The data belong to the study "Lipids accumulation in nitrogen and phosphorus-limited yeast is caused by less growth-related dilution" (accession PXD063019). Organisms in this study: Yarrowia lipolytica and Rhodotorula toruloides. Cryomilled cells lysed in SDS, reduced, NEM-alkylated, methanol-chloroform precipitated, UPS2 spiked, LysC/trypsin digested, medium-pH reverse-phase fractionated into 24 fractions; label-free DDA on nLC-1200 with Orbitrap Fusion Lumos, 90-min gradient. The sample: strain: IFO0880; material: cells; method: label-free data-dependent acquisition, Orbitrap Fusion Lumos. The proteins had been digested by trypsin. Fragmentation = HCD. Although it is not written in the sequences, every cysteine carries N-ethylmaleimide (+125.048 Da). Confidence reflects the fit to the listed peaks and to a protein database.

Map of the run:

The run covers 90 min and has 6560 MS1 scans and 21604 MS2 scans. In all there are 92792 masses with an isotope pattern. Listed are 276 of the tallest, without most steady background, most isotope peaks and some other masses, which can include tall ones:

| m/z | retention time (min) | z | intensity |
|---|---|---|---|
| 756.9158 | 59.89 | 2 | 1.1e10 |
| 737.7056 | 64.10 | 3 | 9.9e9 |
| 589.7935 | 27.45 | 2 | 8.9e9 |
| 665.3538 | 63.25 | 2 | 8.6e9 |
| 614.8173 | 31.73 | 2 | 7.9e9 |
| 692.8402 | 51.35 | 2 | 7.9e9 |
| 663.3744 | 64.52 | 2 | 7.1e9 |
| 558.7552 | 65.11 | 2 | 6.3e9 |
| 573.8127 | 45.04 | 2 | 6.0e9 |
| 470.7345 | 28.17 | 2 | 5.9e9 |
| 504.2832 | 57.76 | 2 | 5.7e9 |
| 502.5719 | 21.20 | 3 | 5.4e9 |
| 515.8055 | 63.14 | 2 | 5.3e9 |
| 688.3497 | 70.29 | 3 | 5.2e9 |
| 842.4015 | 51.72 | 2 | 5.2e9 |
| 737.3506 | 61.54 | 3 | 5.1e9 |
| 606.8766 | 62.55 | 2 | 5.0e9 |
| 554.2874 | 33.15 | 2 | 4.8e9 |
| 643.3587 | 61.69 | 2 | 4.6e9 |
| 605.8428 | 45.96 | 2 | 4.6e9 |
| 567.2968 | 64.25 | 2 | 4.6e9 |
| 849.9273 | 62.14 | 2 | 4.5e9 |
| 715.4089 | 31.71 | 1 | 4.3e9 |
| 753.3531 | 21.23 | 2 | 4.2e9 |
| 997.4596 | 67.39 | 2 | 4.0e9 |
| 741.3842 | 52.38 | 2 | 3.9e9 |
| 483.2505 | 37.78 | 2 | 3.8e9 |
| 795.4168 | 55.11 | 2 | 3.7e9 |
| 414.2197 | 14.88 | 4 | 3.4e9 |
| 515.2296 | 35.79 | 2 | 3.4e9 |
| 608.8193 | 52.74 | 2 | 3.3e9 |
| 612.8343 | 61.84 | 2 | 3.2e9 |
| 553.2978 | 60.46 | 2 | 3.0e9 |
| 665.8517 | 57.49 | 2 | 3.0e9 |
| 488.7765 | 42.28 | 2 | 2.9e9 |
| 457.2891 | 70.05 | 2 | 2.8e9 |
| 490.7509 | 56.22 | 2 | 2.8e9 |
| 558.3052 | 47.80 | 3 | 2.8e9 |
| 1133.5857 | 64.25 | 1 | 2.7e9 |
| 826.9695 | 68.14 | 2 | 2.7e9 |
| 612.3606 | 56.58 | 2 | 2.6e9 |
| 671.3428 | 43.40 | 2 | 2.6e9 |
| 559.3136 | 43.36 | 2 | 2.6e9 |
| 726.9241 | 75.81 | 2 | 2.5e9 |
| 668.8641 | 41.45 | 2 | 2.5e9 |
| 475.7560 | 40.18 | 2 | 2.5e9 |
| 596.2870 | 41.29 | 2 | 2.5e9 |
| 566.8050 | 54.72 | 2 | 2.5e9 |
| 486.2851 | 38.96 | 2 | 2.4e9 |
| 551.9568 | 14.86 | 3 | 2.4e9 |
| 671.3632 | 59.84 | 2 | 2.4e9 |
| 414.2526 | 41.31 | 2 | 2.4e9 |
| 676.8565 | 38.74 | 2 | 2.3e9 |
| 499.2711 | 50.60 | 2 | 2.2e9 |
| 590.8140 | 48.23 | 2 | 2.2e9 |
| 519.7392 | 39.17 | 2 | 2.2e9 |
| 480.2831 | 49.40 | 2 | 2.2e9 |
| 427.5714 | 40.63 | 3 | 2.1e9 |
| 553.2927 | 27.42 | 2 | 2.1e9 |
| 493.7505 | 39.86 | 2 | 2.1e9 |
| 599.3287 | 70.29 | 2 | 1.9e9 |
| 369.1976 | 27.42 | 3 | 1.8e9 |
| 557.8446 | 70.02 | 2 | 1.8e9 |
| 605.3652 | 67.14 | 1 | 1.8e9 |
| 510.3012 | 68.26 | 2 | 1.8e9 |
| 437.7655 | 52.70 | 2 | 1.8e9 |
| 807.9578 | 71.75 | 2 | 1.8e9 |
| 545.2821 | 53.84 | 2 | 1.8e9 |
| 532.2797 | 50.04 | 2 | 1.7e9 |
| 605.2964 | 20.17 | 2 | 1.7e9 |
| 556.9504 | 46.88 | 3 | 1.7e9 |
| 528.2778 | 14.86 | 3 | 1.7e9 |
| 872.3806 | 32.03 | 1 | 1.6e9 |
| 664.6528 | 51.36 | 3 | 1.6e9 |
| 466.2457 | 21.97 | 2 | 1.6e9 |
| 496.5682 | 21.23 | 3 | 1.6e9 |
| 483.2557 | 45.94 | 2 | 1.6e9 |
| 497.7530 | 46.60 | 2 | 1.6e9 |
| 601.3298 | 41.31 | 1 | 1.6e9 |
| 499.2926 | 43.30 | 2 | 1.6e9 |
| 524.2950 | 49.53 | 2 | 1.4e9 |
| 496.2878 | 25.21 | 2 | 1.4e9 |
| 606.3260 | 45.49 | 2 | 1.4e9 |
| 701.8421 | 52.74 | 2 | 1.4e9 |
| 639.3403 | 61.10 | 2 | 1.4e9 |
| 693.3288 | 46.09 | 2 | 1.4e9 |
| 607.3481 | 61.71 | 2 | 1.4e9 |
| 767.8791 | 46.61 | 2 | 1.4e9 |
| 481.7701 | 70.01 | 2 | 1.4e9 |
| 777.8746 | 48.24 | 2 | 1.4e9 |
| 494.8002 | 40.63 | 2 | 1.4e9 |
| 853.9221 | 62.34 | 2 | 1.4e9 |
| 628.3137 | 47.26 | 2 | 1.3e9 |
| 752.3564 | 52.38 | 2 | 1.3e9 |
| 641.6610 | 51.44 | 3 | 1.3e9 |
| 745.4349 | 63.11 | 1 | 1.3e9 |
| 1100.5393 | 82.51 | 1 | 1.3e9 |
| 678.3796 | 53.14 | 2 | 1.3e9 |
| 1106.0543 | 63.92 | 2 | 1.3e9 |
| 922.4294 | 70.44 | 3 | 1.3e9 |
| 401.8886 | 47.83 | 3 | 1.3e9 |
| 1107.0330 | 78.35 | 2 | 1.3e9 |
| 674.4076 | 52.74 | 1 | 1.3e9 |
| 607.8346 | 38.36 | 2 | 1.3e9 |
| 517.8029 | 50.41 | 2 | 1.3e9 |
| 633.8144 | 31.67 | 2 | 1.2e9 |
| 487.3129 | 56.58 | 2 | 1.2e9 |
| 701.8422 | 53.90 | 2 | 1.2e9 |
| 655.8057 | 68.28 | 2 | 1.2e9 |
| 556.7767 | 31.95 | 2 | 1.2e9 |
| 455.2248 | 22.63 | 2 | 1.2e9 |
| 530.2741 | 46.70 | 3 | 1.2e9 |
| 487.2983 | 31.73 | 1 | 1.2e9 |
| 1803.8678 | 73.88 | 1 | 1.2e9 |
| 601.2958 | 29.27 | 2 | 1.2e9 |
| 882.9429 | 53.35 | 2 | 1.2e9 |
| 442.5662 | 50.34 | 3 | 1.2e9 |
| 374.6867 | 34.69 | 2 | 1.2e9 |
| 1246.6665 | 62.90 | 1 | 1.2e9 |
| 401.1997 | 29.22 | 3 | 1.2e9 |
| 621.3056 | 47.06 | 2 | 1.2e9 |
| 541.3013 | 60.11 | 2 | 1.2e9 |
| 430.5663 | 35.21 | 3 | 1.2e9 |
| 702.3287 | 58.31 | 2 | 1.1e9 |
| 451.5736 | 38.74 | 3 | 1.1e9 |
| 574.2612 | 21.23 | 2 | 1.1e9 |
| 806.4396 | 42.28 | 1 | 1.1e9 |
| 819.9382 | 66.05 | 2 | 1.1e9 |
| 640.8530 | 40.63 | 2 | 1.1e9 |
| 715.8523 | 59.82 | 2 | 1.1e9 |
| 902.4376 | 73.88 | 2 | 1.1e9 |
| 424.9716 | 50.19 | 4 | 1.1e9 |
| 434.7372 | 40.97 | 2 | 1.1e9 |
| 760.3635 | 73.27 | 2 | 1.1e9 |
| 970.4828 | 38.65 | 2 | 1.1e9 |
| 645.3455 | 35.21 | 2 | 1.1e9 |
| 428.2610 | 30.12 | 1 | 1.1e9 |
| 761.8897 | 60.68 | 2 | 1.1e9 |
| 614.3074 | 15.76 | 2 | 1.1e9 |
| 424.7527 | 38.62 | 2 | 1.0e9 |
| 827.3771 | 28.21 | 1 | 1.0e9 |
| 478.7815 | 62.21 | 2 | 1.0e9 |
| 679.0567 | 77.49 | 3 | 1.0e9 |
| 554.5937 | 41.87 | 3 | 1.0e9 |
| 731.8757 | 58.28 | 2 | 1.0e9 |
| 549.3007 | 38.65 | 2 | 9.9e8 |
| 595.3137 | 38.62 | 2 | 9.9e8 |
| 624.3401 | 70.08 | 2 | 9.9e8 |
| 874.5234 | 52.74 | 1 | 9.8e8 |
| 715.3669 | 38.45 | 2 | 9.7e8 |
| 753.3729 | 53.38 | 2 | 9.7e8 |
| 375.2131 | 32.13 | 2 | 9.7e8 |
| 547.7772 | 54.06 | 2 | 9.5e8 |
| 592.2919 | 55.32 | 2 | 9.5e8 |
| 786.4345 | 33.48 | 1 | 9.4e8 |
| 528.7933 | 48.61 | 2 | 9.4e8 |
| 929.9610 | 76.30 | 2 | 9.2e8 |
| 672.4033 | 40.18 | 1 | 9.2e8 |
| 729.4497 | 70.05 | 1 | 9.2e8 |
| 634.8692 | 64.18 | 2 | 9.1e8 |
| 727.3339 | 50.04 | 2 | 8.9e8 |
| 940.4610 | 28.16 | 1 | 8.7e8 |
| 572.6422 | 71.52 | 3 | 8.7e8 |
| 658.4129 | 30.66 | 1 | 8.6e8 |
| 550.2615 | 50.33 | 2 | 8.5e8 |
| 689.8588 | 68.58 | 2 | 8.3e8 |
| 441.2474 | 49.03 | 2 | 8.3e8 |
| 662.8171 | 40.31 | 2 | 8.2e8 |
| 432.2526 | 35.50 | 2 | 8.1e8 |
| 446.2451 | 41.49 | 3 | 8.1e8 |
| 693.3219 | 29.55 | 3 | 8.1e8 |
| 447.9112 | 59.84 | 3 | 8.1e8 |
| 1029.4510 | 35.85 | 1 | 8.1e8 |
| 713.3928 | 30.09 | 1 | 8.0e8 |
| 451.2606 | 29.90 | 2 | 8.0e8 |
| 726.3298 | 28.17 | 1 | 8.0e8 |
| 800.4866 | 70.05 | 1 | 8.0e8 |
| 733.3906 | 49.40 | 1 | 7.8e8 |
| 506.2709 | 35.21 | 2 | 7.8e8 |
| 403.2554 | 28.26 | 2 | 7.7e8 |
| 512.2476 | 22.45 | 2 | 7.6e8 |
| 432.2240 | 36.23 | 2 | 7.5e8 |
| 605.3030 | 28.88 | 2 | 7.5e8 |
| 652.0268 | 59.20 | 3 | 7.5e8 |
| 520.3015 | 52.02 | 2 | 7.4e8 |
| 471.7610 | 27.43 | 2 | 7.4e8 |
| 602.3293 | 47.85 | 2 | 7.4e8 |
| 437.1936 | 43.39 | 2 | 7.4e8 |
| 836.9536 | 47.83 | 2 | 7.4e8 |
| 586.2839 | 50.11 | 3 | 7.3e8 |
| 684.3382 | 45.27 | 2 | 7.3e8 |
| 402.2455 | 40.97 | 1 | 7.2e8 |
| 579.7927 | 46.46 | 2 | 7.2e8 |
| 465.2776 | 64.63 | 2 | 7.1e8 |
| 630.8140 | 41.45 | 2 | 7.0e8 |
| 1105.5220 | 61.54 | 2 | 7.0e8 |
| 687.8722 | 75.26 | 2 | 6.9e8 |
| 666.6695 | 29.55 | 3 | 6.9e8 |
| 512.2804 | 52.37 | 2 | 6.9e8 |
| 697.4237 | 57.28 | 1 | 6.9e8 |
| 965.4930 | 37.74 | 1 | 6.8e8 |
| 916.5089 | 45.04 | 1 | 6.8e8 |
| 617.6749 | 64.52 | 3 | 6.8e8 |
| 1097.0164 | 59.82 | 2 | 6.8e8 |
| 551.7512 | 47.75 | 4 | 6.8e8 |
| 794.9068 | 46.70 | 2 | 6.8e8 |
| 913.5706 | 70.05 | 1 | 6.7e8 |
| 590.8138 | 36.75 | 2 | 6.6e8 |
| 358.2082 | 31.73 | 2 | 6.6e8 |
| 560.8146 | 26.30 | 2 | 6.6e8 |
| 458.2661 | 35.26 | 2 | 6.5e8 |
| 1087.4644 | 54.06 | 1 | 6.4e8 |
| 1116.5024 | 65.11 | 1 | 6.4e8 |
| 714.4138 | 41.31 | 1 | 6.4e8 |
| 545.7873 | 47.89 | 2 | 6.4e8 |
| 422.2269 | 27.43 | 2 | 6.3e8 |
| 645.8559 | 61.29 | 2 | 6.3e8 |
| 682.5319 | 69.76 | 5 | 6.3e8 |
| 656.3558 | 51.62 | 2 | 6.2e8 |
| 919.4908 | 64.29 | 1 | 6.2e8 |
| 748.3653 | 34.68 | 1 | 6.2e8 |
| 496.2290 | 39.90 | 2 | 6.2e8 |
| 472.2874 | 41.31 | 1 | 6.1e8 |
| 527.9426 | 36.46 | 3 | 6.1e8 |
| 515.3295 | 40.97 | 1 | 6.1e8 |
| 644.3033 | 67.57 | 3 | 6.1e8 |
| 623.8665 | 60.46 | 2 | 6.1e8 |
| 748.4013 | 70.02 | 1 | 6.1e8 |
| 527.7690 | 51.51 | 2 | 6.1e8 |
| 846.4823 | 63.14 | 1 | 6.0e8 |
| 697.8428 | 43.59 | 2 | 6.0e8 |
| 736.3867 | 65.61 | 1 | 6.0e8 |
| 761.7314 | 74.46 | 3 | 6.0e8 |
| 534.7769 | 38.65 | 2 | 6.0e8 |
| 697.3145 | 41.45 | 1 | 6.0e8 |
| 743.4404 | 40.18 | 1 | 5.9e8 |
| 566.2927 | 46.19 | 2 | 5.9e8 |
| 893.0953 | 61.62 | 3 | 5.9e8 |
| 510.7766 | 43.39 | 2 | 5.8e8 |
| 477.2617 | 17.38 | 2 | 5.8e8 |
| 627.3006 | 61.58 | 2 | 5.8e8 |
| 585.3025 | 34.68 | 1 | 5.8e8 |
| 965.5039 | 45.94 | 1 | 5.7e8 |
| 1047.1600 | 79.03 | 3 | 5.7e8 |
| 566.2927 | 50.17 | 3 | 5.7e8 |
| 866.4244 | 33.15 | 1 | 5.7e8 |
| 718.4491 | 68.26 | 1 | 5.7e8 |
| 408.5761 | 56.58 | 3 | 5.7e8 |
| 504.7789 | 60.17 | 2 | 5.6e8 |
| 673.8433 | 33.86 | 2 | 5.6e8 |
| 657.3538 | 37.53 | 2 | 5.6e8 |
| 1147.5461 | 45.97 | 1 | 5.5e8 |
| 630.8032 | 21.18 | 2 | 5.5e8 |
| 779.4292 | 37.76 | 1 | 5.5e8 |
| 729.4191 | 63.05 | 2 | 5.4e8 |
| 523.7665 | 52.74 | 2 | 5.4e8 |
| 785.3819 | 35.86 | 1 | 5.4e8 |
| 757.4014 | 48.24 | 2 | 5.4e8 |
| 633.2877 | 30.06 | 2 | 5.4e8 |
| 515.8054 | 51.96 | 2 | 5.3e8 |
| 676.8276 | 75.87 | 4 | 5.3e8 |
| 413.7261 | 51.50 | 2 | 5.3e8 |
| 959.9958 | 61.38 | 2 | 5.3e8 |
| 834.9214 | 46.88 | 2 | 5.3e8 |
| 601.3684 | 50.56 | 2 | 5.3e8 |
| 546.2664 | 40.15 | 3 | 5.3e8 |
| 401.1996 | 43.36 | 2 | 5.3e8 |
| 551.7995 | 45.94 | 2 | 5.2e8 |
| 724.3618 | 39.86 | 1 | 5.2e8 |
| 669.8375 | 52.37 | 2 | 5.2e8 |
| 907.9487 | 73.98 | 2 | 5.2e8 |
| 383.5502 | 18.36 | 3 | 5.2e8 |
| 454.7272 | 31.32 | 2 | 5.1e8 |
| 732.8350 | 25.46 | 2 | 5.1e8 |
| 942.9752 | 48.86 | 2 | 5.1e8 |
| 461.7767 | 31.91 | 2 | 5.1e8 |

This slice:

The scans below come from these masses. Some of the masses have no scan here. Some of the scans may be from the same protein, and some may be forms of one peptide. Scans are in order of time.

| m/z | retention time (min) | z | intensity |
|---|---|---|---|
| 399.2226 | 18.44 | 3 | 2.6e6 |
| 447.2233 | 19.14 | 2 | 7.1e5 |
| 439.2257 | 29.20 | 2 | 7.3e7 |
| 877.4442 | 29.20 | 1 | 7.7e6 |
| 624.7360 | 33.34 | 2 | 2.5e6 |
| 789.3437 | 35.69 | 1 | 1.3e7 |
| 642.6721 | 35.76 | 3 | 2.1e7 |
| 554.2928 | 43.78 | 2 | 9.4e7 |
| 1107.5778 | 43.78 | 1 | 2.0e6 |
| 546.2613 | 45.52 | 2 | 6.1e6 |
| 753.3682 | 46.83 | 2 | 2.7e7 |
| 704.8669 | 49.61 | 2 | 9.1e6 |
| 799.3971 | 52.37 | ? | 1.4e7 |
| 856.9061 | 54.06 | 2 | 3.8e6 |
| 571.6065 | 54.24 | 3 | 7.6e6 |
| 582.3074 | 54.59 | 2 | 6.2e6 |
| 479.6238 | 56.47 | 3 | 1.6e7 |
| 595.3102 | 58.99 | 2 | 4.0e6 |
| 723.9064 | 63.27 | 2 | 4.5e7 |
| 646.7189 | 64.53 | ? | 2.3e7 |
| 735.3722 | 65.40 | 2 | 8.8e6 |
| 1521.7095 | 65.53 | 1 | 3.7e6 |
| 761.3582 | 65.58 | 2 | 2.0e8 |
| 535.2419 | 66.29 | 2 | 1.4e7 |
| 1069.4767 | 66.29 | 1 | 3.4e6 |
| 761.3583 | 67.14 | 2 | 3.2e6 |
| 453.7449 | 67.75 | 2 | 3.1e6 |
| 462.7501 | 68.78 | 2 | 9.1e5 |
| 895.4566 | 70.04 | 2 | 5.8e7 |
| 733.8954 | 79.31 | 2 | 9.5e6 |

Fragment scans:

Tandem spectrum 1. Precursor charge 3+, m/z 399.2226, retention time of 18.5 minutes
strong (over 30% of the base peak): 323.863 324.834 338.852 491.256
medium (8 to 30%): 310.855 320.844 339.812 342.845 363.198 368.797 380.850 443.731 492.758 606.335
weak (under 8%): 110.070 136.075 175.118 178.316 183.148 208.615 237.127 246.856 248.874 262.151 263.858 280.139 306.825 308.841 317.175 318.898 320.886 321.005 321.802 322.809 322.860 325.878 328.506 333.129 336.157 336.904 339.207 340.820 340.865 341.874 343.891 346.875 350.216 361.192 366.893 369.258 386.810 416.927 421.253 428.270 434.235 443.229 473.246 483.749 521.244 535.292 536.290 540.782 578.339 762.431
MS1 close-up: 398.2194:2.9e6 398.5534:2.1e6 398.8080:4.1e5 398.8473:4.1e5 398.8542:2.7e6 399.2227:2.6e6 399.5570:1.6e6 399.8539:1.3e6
Best candidate: LVHAAGGVGATSR
Est. probability: 99%
Peak identities:
y5	491.256
b7	606.335
y3	363.198
H immonium	110.070
b3	350.216
y4	434.235
y5-H2O 2+	237.127
y1	175.118
y2	262.151
y11 3+	328.506
a7	578.339
b4	421.253
b9	762.431
y4-H2O 2+	208.615
y5-H2O	473.246

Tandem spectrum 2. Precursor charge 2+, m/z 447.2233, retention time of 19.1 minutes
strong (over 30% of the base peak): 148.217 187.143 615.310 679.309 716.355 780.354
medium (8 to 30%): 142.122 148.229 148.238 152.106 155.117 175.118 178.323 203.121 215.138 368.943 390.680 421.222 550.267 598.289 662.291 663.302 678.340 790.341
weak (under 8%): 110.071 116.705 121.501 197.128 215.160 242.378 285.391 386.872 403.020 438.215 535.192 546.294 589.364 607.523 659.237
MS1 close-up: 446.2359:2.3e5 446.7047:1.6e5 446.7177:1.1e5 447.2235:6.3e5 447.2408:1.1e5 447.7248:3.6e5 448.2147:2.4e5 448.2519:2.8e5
Best candidate: LTEEM(ox)VR
Est. probability: 98%
Peak identities:
y5	679.309
y6	780.354
a2	187.143
y5-CH4SO	615.310
y6-CH4SO	716.355
y4	550.267
b2	215.138
y6 2+	390.680
y1	175.118
y3	421.222
b2-H2O	197.128
prec-H2O 2+	438.215

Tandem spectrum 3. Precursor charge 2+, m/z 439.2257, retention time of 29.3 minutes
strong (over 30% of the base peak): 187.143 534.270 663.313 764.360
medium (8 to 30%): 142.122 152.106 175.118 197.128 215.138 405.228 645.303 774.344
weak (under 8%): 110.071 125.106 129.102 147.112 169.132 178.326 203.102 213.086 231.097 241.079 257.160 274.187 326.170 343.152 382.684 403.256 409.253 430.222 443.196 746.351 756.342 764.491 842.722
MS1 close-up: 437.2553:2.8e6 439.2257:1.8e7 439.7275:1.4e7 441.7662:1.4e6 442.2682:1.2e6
Against scan 2, the neutral mass is about 16.00 Da lighter. The peaks in common include that scan's b2 and y1. Moved by the same mass, divided by the ion's charge: that scan's y3 to 405.228, y4 to 534.270, y5 to 663.313, y6 to 764.360, y6 2+ to 382.684.
Best candidate: LTEEMVR
Est. probability: 99%
Peak identities:
y5	663.313
y6	764.360
a2	187.143
y4	534.270
y3	405.228
b2	215.138
y1	175.118
b2-H2O	197.128
y5-H2O	645.303
y6-H2O	746.351
int. TE	231.097
int. TE-H2O	213.086
y2	274.187
y2-NH3	257.160
int. TE-CO	203.102
b3-H2O	326.170
y6 2+	382.684
prec-H2O 2+	430.222

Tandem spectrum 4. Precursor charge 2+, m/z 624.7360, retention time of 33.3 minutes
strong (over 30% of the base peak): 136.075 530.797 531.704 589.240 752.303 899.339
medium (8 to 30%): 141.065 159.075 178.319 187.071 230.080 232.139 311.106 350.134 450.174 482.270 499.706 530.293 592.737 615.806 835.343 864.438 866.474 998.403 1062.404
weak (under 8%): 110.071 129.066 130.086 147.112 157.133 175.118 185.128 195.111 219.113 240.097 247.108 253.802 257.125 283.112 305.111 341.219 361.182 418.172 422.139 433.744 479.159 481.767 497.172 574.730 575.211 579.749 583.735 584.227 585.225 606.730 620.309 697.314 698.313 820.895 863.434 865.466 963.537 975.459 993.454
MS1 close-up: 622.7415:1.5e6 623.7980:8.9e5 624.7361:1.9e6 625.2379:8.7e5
Best candidate: GEYM(ox)YCEGR
Est. probability: 99%
Peak identities:
y5	752.303
Y immonium	136.075
y6	899.339
y7 2+	531.704
y4	589.240
y7	1062.404
prec-CH4SO 2+	592.737
y6-CH4SO	835.343
y7-CH4SO	998.403
b3	350.134
y2	232.139
a2	159.075
y7-CH4SO 2+	499.706
int. YM(ox)	311.106
b2	187.071
y6 2+	450.174
y3	361.182
b4	497.172
y6-CH4SO 2+	418.172
b4-H2O	479.159
y1	175.118
int. YM(ox)-CO	283.112

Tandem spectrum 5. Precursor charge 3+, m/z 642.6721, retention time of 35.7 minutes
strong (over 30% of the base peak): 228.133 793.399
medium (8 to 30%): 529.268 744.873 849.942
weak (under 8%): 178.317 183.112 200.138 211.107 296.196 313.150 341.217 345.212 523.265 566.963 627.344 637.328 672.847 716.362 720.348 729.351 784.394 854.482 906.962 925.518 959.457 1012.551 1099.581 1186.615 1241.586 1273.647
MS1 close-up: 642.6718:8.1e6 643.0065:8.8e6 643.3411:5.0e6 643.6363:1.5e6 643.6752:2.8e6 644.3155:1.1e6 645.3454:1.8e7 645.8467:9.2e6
Best candidate: INLPGSASSSSAARPANPTK
Est. probability: 99%
Peak identities:
y17 2+	793.399
b2	228.133
y17 3+	529.268
y16 2+	744.873
y18 2+	849.942
y18 3+	566.963
b3	341.217
y17-H2O 2+	784.394
y15 2+	716.362
b2-NH3	211.107
y19 2+	906.962
y3	345.212
y14 2+	672.847
a2	200.138
y13 2+	637.328
y13	1273.647
y11	1099.581
y12	1186.615
y6	627.344
y10	1012.551
y9	925.518
y8	854.482
int. NPT	313.150

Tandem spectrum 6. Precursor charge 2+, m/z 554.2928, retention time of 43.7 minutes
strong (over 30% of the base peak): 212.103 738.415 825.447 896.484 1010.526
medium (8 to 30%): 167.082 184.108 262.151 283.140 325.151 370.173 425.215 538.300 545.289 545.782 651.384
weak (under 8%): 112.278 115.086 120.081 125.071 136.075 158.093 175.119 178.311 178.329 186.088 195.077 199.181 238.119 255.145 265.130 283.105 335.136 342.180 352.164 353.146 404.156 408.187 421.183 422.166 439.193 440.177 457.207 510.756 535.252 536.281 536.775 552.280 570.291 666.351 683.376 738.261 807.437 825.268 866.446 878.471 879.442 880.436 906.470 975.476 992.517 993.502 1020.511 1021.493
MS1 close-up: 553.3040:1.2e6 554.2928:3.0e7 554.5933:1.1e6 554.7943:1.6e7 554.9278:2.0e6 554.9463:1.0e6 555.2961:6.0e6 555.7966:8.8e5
Best candidate: PNASSLLYSR
Est. probability: 99%
Peak identities:
y8	896.484
y9	1010.526
y7	825.447
b2	212.103
y6	738.415
b3	283.140
y4	538.300
y3	425.215
y5	651.384
prec-NH3 2+	545.782
prec-H2O 2+	545.289
a2	184.108
b4	370.173
y2	262.151
y9-NH3	993.502
b4-NH3	353.146
y1	175.119
y7-H2O	807.437
b4-H2O	352.164
y1-NH3	158.093
y9-H2O	992.517
b6-H2O	552.280
b5-NH3	440.177
b5-H2O	439.193
b5	457.207
b3-H2O	265.130
int. NA	186.088
b6	570.291
b7	683.376
y8-H2O	878.471
b7-NH3	666.351
Y immonium	136.075
y3-NH3	408.187
b2-NH3	195.077
a4	342.180
a3	255.145

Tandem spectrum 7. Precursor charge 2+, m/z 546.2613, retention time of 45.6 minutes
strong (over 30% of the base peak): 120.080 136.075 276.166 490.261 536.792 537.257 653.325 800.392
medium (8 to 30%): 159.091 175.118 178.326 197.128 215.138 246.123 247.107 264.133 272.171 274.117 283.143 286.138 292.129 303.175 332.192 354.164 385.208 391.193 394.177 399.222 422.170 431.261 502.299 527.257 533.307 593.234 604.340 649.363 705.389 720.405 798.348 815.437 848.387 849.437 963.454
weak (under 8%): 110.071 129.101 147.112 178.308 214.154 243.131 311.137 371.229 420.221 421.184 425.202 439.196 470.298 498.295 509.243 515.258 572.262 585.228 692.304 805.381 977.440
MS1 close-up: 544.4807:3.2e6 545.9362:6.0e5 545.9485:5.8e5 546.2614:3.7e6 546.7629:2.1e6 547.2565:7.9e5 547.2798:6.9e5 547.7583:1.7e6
Best candidate: QYFYVDTR
Est. probability: 99%
Peak identities:
y2	276.166
prec-H2O 2+	537.257
y6	800.392
y5	653.325
F immonium	120.080
y4	490.261
Y immonium	136.075
a2	264.133
y1	175.118
b6-H2O	798.348
y3	391.193
b2-H2O	274.117
b3-NH3	422.170
y7	963.454
int. YF-CO	283.143
b2	292.129
b3	439.196
b3-H2O	421.184
b4-NH3	585.228
int. YF	311.137

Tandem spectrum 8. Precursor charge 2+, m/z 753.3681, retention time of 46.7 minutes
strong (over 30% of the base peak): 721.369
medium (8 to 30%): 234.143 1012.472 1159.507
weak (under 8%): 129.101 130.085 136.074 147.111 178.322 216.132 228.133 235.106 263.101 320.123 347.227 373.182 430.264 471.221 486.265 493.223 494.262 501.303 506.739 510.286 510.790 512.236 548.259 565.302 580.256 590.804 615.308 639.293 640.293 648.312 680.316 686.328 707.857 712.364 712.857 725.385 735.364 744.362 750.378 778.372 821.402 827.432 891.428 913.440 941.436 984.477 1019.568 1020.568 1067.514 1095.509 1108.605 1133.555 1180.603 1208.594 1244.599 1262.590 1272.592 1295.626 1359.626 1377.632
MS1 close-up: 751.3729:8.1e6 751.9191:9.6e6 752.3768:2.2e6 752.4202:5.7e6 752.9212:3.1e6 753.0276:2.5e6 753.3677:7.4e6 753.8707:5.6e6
Best candidate: RSELEYYAM(ox)LSK
Est. probability: 99%
Peak identities:
prec-CH4SO 2+	721.369
b8	1012.472
b9	1159.507
y2	234.143
b6	778.372
b7	941.436
b9-CH4SO	1095.509
prec-H2O 2+	744.362
b8 2+	506.739
b5	615.308
b10	1272.592
b10-CH4SO	1208.594
Y immonium	136.074
y3	347.227
b11	1359.626
y1	147.111
y1-H2O	129.101
a7	913.440
y10-H2O	1244.599
b7 2+	471.221
b11-CH4SO	1295.626
b9 2+	580.256
a8	984.477
y1-NH3	130.085
y2-H2O	216.132
y4-CH4SO	430.264
y5	565.302
b3	373.182
b11 2+	680.316
a6	750.378
y10	1262.590
y9	1133.555
y4	494.262
y5-CH4SO	501.303
y7-CH4SO	827.432
y7	891.428
b4	486.265

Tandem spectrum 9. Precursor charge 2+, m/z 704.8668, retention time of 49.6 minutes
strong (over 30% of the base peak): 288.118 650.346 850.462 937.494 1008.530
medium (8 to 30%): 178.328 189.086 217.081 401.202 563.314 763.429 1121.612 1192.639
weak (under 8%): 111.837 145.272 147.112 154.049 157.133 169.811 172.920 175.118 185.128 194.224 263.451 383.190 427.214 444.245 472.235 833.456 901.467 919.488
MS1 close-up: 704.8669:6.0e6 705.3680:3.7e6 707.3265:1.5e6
Best candidate: SEALASSLSSSTLR
Est. probability: 99%
Peak identities:
y9	937.494
y10	1008.530
b3	288.118
y8	850.462
y6	650.346
b2	217.081
y7	763.429
b4	401.202
y12	1192.639
y5	563.314
y11	1121.612
a2	189.086
b5	472.235
int. AL-CO	157.133
int. AL	185.128
a5	444.245
y9-H2O	919.488
b4-H2O	383.190
y1	175.118

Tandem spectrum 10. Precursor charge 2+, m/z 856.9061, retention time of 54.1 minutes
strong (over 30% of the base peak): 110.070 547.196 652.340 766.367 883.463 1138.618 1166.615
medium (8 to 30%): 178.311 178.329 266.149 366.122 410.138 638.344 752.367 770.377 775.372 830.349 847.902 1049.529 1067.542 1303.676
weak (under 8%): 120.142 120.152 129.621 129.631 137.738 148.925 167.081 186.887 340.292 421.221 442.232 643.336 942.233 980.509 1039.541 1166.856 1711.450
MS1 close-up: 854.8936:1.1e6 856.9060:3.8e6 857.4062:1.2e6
Best candidate: RAVEEAGGLPSVHCY
Est. probability: 99%
Peak identities:
b12	1166.615
b13 2+	652.340
y3	547.196
b9	883.463
b14 2+	766.367
a12	1138.618
H immonium	110.070
y6	830.349
b11	1067.542
int. HC	366.122
y2	410.138
b8	770.377
b8-H2O	752.367
b13	1303.676
prec-H2O 2+	847.902
b11-H2O	1049.529
b13-H2O 2+	643.336
b9 2+	442.232
b10	980.509
int. PSVH	421.221

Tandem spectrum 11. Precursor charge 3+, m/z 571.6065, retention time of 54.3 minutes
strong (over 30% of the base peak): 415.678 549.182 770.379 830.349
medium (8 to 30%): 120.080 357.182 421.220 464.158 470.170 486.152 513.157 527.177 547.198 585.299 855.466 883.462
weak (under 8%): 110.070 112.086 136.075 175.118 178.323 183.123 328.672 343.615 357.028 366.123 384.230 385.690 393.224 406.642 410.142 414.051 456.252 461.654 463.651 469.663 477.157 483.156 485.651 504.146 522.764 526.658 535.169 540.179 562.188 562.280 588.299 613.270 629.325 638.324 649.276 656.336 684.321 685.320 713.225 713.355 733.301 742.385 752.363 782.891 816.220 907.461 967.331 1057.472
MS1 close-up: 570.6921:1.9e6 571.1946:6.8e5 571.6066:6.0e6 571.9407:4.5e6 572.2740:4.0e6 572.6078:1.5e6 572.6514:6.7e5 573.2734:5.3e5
Same neutral mass as scan 10, at another charge and at about the same time. Recurring here: scan 10's b8, b9, y2, y3 and y6.
Best candidate: RAVEEAGGLPSVHCY
Est. probability: 99%
Peak identities:
b8	770.379
y6	830.349
y6 2+	415.678
b9	883.462
a9	855.466
b5	585.299
y3	547.198
int. PSVH	421.220
b7 2+	357.182
y5	733.301
a8	742.385
int. PSVHC	649.276
b6	656.336
b6-H2O	638.324
b7	713.355
H immonium	110.070
b4	456.252
int. HC	366.123
Y immonium	136.075
R-NH3 immonium	112.086
y9	1057.472
b6 2+	328.672
b8-H2O	752.363
y2	410.142
b8 2+	385.690

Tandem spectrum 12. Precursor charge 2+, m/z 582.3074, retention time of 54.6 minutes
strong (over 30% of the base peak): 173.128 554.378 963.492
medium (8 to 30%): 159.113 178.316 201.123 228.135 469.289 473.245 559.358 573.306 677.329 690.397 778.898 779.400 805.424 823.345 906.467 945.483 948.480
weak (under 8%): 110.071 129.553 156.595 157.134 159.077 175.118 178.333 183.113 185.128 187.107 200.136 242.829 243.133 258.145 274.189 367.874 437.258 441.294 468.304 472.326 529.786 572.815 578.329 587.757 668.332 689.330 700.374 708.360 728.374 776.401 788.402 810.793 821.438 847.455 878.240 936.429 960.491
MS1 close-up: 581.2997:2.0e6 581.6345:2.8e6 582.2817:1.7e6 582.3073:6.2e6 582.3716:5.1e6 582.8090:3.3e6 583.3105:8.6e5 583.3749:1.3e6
Best candidate: SLGTDMSVVVR
Est. probability: 99%
Peak identities:
y9	963.492
a2	173.128
y7	805.424
b2	201.123
int. SV-CO	159.113
y6	690.397
y5	559.358
y9-H2O 2+	473.245
y8	906.467
prec-H2O 2+	573.306
y9-H2O	945.483
y10-H2O 2+	529.786
y1	175.118
b3	258.145
y7-NH3	788.402
int. GT	159.077
y2	274.189
y4	472.326
int. SV	187.107
b2-H2O	183.113

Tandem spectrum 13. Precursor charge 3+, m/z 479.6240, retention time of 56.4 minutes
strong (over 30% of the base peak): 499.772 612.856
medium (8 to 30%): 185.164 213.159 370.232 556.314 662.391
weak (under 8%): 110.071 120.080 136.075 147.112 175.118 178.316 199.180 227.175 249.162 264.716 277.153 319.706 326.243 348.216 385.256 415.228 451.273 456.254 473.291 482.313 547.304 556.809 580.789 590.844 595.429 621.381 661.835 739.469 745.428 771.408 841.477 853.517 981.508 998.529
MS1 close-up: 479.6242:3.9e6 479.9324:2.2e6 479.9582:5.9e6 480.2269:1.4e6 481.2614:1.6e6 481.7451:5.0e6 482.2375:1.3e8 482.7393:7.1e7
Best candidate: LVLISGN(deam)TPPLRR
Est. probability: 98%
Peak identities:
y11 2+	612.856
y9 2+	499.772
y10 2+	556.314
a2	185.164
y6 2+	370.232
b2	213.159
y12 2+	662.391
int. LI-CO	199.180
b3	326.243
y1	175.118
y5 2+	319.706
y5-NH3	621.381
int. LI	227.175
y9-NH3	981.508
y8 2+	456.254
y10-H2O 2+	547.304
y9	998.529

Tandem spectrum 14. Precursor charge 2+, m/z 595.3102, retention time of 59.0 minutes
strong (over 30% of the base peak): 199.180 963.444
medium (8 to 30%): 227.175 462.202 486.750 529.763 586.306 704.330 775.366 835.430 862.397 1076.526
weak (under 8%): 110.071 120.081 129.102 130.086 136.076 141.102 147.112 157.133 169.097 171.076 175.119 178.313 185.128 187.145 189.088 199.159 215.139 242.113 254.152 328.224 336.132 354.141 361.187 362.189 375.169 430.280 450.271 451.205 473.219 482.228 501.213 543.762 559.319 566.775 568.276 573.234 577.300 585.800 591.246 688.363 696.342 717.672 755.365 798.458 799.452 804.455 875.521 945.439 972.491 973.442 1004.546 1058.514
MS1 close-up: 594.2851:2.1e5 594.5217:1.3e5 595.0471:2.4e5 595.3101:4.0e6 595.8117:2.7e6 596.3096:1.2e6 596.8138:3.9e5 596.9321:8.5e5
Best candidate: LLTSALESCK
Est. probability: 99%
Peak identities:
y8	963.444
a2	199.180
prec-H2O 2+	586.306
b2	227.175
y7	862.397
y6	775.366
y9	1076.526
y5	704.330
y3	462.202
y9-H2O 2+	529.763
y4	591.246
y8-H2O 2+	473.219
y8-H2O	945.439
b3	328.224
y2	375.169
int. LT	215.139
y9-H2O	1058.514
int. TS	189.088
y1-H2O	129.102
y1	147.112
int. AL	185.128
y8 2+	482.228
int. TS-H2O	171.076
y4-H2O	573.234
y1-NH3	130.086
int. LT-CO	187.145
int. AL-CO	157.133

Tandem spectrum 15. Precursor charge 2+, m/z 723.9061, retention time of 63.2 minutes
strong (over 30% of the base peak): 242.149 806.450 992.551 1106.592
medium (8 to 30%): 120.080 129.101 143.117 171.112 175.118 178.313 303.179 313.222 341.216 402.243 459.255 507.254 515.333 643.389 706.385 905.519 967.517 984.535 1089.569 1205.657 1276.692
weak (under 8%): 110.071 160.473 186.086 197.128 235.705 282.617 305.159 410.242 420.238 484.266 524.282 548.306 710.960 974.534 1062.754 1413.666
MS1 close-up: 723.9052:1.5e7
Best candidate: VAAVNSVYQLVQR
Est. probability: 99%
Peak identities:
y9	1106.592
y6	806.450
b3	242.149
y8	992.551
y7	905.519
b2	171.112
y10	1205.657
y5	643.389
a2	143.117
y9-NH3	1089.569
y11	1276.692
y3	402.243
y2	303.179
y4	515.333
a4	313.222
y1	175.118
b4	341.216
y8-H2O	974.534
b6-H2O	524.282

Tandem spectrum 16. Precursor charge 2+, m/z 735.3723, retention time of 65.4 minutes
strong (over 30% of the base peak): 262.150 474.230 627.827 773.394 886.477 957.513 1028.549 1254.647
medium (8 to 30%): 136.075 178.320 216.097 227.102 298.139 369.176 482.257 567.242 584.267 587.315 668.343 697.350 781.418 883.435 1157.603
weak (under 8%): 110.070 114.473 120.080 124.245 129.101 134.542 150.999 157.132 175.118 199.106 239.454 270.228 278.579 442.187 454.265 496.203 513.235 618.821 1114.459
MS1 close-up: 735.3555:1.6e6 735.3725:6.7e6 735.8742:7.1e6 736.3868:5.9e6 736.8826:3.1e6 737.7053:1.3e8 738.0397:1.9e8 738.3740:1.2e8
Best candidate: TNPEAAIWLPDSR
Est. probability: 99%
Peak identities:
y6	773.394
y11 2+	627.827
y11	1254.647
y8	957.513
y7	886.477
y4	474.230
y9	1028.549
y2	262.150
y5	587.315
int. PEAA	369.176
int. PEA	298.139
int. PE	227.102
int. PEAAIW	668.343
b2	216.097
int. PEAAI	482.257
b7	697.350
b6	584.267
b6-NH3	567.242
b8	883.435
y10	1157.603
b5-NH3	496.203
y11-H2O 2+	618.821
b5	513.235
int. PE-CO	199.106
y1	175.118
b4	442.187

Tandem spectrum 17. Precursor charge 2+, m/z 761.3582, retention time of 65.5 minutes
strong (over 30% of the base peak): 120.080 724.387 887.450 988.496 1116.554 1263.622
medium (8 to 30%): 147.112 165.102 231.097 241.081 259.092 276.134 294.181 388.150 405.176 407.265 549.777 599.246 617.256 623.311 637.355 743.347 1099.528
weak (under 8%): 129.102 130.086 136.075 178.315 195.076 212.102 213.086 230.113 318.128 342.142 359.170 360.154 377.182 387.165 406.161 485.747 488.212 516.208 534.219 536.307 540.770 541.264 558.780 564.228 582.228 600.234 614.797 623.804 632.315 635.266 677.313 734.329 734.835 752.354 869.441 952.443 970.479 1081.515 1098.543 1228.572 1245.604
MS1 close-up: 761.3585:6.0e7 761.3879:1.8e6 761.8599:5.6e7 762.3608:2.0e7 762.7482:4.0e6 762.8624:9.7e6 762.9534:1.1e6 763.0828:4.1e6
Best candidate: EEFQTYSTELFK
Est. probability: 99%
Peak identities:
y8	988.496
y7	887.450
y6	724.387
F immonium	120.080
y9	1116.554
y10	1263.622
b2	259.092
int. FQ	276.134
a2	231.097
y9-NH3	1099.528
y2	294.181
b2-H2O	241.081
y5	637.355
b3-H2O	388.150
y9-H2O 2+	549.777
b5-H2O	617.256
y10-H2O 2+	623.311
y3	407.265
int. EFQ	405.176
y1	147.112
y10-NH3 2+	623.804
b3	406.161
y4	536.307
y8-H2O	970.479
y9-H2O	1098.543
b4-H2O	516.208
y10 2+	632.315
int. FQT	377.182
int. QT-H2O	212.102
y1-H2O	129.102
y1-NH3	130.086
b4	534.219
int. FQT-H2O	359.170
b5	635.266
prec-H2O 2+	752.354
int. EFQ-H2O	387.165
int. QT	230.113
y10-H2O	1245.604
Y immonium	136.075
y8-H2O 2+	485.747
int. STE	318.128
y9 2+	558.780
y7-H2O	869.441

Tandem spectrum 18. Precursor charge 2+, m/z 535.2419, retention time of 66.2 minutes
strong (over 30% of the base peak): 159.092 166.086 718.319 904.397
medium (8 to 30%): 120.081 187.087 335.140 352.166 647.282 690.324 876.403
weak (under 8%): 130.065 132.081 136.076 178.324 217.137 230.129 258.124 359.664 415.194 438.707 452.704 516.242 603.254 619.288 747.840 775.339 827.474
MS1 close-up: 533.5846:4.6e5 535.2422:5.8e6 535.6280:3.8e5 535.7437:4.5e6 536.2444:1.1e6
Best candidate: REETMAWF
Est. probability: 98%
Peak identities:
b6	718.319
b7	904.397
W immonium	159.092
y1	166.086
F immonium	120.081
b5	647.282
a7	876.403
a6	690.324
y2	352.166
int. AW	258.124
b7 2+	452.704
b4	516.242
a5	619.288
int. AW-CO	230.129
b6 2+	359.664
b3	415.194

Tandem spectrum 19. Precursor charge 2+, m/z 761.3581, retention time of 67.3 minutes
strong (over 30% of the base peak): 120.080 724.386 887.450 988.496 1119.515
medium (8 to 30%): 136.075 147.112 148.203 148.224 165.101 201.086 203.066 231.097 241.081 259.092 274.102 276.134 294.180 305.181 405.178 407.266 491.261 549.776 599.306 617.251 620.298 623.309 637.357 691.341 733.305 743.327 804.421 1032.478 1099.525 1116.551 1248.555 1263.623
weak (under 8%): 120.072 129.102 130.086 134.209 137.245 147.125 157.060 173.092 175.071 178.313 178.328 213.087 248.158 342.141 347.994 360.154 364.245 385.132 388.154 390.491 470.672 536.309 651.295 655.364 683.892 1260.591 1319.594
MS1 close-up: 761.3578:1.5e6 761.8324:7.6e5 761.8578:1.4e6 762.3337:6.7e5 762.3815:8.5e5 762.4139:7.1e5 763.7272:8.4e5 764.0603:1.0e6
Same precursor as scan 17, but 2 min later. The peaks in common include scan 17's y3, y4, y5, y6, y7, y8, y9 and y10.
Best candidate: EEFQTYSTELFK
Est. probability: 99%
Peak identities:
y8	988.496
F immonium	120.080
y7	887.450
y6	724.386
y10	1263.623
b2	259.092
y9	1116.551
int. FQ	276.134
y9-NH3	1099.525
a2	231.097
y1	147.112
y5	637.357
y10-H2O 2+	623.309
y2	294.180
b2-H2O	241.081
y9-H2O 2+	549.776
Y immonium	136.075
int. EFQ	405.178
b5-H2O	617.251
y3	407.266
b3-H2O	388.154
y1-H2O	129.102
y4	536.309
y1-NH3	130.086
Likely interfering peptide: SDAESCLAEWGTK, 2+, precursor 761.33. Ions: b2 203.066, y2 248.158, b3 274.102, y3 305.181, y4 491.261, y5 620.298, y6 691.341, y7 804.421, y8 1032.478, y9 1119.515, y10 1248.555, y11 1319.594

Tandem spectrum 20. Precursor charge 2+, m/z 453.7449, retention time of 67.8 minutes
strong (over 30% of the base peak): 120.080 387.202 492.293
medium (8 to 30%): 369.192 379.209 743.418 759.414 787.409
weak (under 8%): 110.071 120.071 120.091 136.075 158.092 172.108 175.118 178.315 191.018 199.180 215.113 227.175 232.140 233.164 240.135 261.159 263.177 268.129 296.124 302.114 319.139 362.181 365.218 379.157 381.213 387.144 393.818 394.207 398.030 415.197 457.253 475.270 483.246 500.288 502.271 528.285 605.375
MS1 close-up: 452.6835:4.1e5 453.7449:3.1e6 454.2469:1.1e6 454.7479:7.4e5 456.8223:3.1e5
Best candidate: FD(-h2o)GILFGR
Est. probability: 85%
Other candidates: none of these [15%]
Peak identities:
y4	492.293
a4	387.202
F immonium	120.080
y3	379.209
y7	759.414
y2	232.140
y1	175.118
int. D(-h2o)GI	268.129
b3	302.114
b4	415.197
int. D(-h2o)GIL	381.213
y3-NH3	362.181
y2-NH3	215.113
y5	605.375
a5	500.288
int. LF-CO	233.164
y4-NH3	475.270
int. LF	261.159
b5	528.285
int. IL	227.175
int. IL-CO	199.180
y1-NH3	158.092

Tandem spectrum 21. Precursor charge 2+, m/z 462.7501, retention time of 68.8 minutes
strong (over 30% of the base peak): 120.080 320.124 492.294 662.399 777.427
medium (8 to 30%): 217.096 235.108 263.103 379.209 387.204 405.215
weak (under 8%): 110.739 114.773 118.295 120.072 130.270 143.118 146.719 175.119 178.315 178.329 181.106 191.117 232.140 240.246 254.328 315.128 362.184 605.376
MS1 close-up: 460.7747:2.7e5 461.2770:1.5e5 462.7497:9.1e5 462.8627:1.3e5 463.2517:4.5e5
Against scan 20, this peptide measures about 18.01 Da heavier. The peaks in common include that scan's y1, y2, y3, y4 and y5. Shifted by that mass: that scan's b3 to 320.124, y7 to 777.427.
Best candidate: FDGILFGR
Est. probability: 99%
Peak identities:
y6	662.399
y4	492.294
F immonium	120.080
y7	777.427
b3	320.124
b2	263.103
a2	235.108
y3	379.209
y2	232.140
y5	605.376
y1	175.119
y3-NH3	362.184

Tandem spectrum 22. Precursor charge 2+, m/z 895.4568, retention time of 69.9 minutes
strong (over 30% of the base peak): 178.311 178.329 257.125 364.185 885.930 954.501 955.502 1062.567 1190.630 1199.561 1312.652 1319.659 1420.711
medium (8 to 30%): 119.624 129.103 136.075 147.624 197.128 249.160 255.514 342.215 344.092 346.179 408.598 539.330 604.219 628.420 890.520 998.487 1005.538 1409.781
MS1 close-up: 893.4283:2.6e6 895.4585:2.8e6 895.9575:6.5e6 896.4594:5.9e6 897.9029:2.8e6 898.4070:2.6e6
Best candidate: AANITEQGDFDVIQIR
Est. probability: 99%
Peak identities:
y12	1420.711
y9	1062.567
y10	1190.630
y11	1319.659
b3	257.125
y7	890.520
y8	1005.538
y5	628.420

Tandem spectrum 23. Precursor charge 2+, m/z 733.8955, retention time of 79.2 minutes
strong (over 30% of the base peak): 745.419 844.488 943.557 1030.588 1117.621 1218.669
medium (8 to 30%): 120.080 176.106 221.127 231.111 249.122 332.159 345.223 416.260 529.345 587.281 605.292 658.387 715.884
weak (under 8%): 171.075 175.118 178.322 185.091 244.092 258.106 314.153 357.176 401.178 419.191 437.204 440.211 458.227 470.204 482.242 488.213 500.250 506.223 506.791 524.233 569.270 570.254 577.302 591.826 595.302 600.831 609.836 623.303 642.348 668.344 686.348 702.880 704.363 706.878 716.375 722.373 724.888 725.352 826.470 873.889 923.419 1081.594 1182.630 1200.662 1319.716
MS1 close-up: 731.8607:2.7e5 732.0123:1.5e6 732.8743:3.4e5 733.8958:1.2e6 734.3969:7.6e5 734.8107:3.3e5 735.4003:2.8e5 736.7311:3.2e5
Best candidate: FTTSSVVSELAGLR
Est. probability: 99%
Peak identities:
y8	844.488
y7	745.419
y12	1218.669
y9	943.557
y10	1030.588
y11	1117.621
a2	221.127
b2	249.122
y3	345.223
b3-H2O	332.159
y6	658.387
y4	416.260
F immonium	120.080
b2-H2O	231.111
y5	529.345
b6-H2O	605.292
b5-H2O	506.223
y12-H2O 2+	600.831
b4-H2O	419.191
y1	175.118
prec-H2O 2+	724.888
b6	623.303
y13	1319.716
b7-H2O	704.363
y12 2+	609.836
b5	524.233
b4	437.204
y12-H2O	1200.662
y8-H2O	826.470
b7	722.373
y10-H2O 2+	506.791

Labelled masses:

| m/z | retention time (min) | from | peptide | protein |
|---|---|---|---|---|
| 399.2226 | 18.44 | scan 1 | LVHAAGGVGATSR | BY PROTMAP: gi|472582733|gb|EMS20404.1| WD repeat protein YBl104C-like protein [Rhodosporidium toruloides NP11] gi|647401987|emb|CDR48294.1| RHTO0S17e00584g1_1 [Rhodosporidium toruloides] (A0A0K3CPQ7) |
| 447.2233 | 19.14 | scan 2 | LTEEM(ox)VR | tRNA (guanine(37)-N1)-methyltransferase (A0A0K3CK22) |
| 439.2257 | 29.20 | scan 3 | LTEEMVR | tRNA (guanine(37)-N1)-methyltransferase (A0A0K3CK22) |
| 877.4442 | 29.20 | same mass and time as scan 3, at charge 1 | LTEEMVR | tRNA (guanine(37)-N1)-methyltransferase (A0A0K3CK22) |
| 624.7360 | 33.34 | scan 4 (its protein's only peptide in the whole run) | GEYM(ox)YCEGR | Intradiol ring-cleavage dioxygenase (A0A2T0AFV7) (rests on one peptide) |
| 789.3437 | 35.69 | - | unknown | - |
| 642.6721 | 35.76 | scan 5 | INLPGSASSSSAARPANPTK | Inner centromere protein ARK-binding domain-containing protein (A0A0K3C9C2) |
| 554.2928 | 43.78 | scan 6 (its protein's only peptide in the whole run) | PNASSLLYSR | FGENESH: predicted gene_15.204 protein (A0A0K3CQS8) (rests on one peptide) |
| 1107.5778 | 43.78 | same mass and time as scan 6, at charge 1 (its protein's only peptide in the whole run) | PNASSLLYSR | FGENESH: predicted gene_15.204 protein (A0A0K3CQS8) (rests on one peptide) |
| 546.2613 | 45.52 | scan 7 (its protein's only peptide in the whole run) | QYFYVDTR | WW domain-containing protein (A0A0K3CEG5) (rests on one peptide) |
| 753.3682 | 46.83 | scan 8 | RSELEYYAM(ox)LSK | 60S ribosomal protein L30 (A0A2T0AHU8) |
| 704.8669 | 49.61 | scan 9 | SEALASSLSSSTLR | Inner centromere protein ARK-binding domain-containing protein (A0A0K3C9C2) |
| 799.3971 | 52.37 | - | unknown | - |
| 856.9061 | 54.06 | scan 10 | RAVEEAGGLPSVHCY | tRNA (guanine(37)-N1)-methyltransferase (A0A0K3CK22) |
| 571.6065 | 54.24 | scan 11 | RAVEEAGGLPSVHCY | tRNA (guanine(37)-N1)-methyltransferase (A0A0K3CK22) |
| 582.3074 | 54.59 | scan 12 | SLGTDMSVVVR | BY PROTMAP: gi|472582733|gb|EMS20404.1| WD repeat protein YBl104C-like protein [Rhodosporidium toruloides NP11] gi|647401987|emb|CDR48294.1| RHTO0S17e00584g1_1 [Rhodosporidium toruloides] (A0A0K3CPQ7) |
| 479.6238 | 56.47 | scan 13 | LVLISGN(deam)TPPLRR | 60S ribosomal protein L30 (A0A2T0AHU8) |
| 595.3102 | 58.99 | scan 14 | LLTSALESCK | BY PROTMAP: gi|342319140|gb|EGU11091.1| putative Clathrin-coated vesicle protein [Rhodotorula glutinis ATCC 204091] (A0A0K3C9Z6) |
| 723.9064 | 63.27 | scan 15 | VAAVNSVYQLVQR | BY PROTMAP: gi|342319140|gb|EGU11091.1| putative Clathrin-coated vesicle protein [Rhodotorula glutinis ATCC 204091] (A0A0K3C9Z6) |
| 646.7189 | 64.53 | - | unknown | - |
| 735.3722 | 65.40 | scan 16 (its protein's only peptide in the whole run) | TNPEAAIWLPDSR | BY PROTMAP: gi|342319711|gb|EGU11658.1| Proteophosphoglycan 5 [Rhodotorula glutinis ATCC 204091] (A0A0K3CCU8) (rests on one peptide) |
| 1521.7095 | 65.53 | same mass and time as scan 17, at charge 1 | EEFQTYSTELFK | Probable quinone oxidoreductase (A0A0K3CD40) |
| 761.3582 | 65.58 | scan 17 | EEFQTYSTELFK | Probable quinone oxidoreductase (A0A0K3CD40) |
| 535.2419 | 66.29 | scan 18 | REETMAWF | Ribosomal protein L5 domain-containing protein (A0A2T0A4C1) |
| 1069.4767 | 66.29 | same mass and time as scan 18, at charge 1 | REETMAWF | Ribosomal protein L5 domain-containing protein (A0A2T0A4C1) |
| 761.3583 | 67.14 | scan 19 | EEFQTYSTELFK | Probable quinone oxidoreductase (A0A0K3CD40) |
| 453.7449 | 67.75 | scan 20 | FD(-h2o)GILFGR | Ribosomal protein L5 domain-containing protein (A0A2T0A4C1) |
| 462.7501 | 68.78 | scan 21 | FDGILFGR | Ribosomal protein L5 domain-containing protein (A0A2T0A4C1) |
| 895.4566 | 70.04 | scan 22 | AANITEQGDFDVIQIR | Probable quinone oxidoreductase (A0A0K3CD40) |
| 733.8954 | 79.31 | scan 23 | FTTSSVVSELAGLR | BY PROTMAP: gi|472582733|gb|EMS20404.1| WD repeat protein YBl104C-like protein [Rhodosporidium toruloides NP11] gi|647401987|emb|CDR48294.1| RHTO0S17e00584g1_1 [Rhodosporidium toruloides] (A0A0K3CPQ7) |

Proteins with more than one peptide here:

- Scans 1, 12 and 23: 3 peptides of BY PROTMAP: gi|472582733|gb|EMS20404.1| WD repeat protein YBl104C-like protein [Rhodosporidium toruloides NP11] gi|647401987|emb|CDR48294.1| RHTO0S17e00584g1_1 [Rhodosporidium toruloides] (FGENESH: predicted gene_13.126, A0A0K3CPQ7). These scans cover residues 46-59, 356-368 and 572-582 of its 1091 residues.
- Scans 2, 3, 10 and 11: 2 peptides of tRNA (guanine(37)-N1)-methyltransferase (FGENESH: predicted gene_9.475, A0A0K3CK22). These scans cover residues 392-406 and 459-465 of its 465 residues.
- Scans 5 and 9: 2 peptides of Inner centromere protein ARK-binding domain-containing protein (FGENESH: predicted gene_2.150, A0A0K3C9C2). These scans cover residues 334-347 and 1163-1182 of its 1320 residues.
- Scans 8 and 13: 2 peptides of 60S ribosomal protein L30 (AAT19DRAFT_8647, A0A2T0AHU8). These scans cover residues 238-261 of its 302 residues.
- Scans 14 and 15: 2 peptides of BY PROTMAP: gi|342319140|gb|EGU11091.1| putative Clathrin-coated vesicle protein [Rhodotorula glutinis ATCC 204091] (FGENESH: predicted gene_3.5, A0A0K3C9Z6). These scans cover residues 2063-2075 and 2331-2340 of its 2945 residues.
- Scans 17, 19 and 22: 2 peptides of Probable quinone oxidoreductase (FGENESH: predicted gene_4.134, A0A0K3CD40). These scans cover residues 47-62 and 319-330 of its 373 residues.
- Scans 18, 20 and 21: 2 peptides of Ribosomal protein L5 domain-containing protein (AAT19DRAFT_16754, A0A2T0A4C1). These scans cover residues 159-166 and 170-177 of its 177 residues.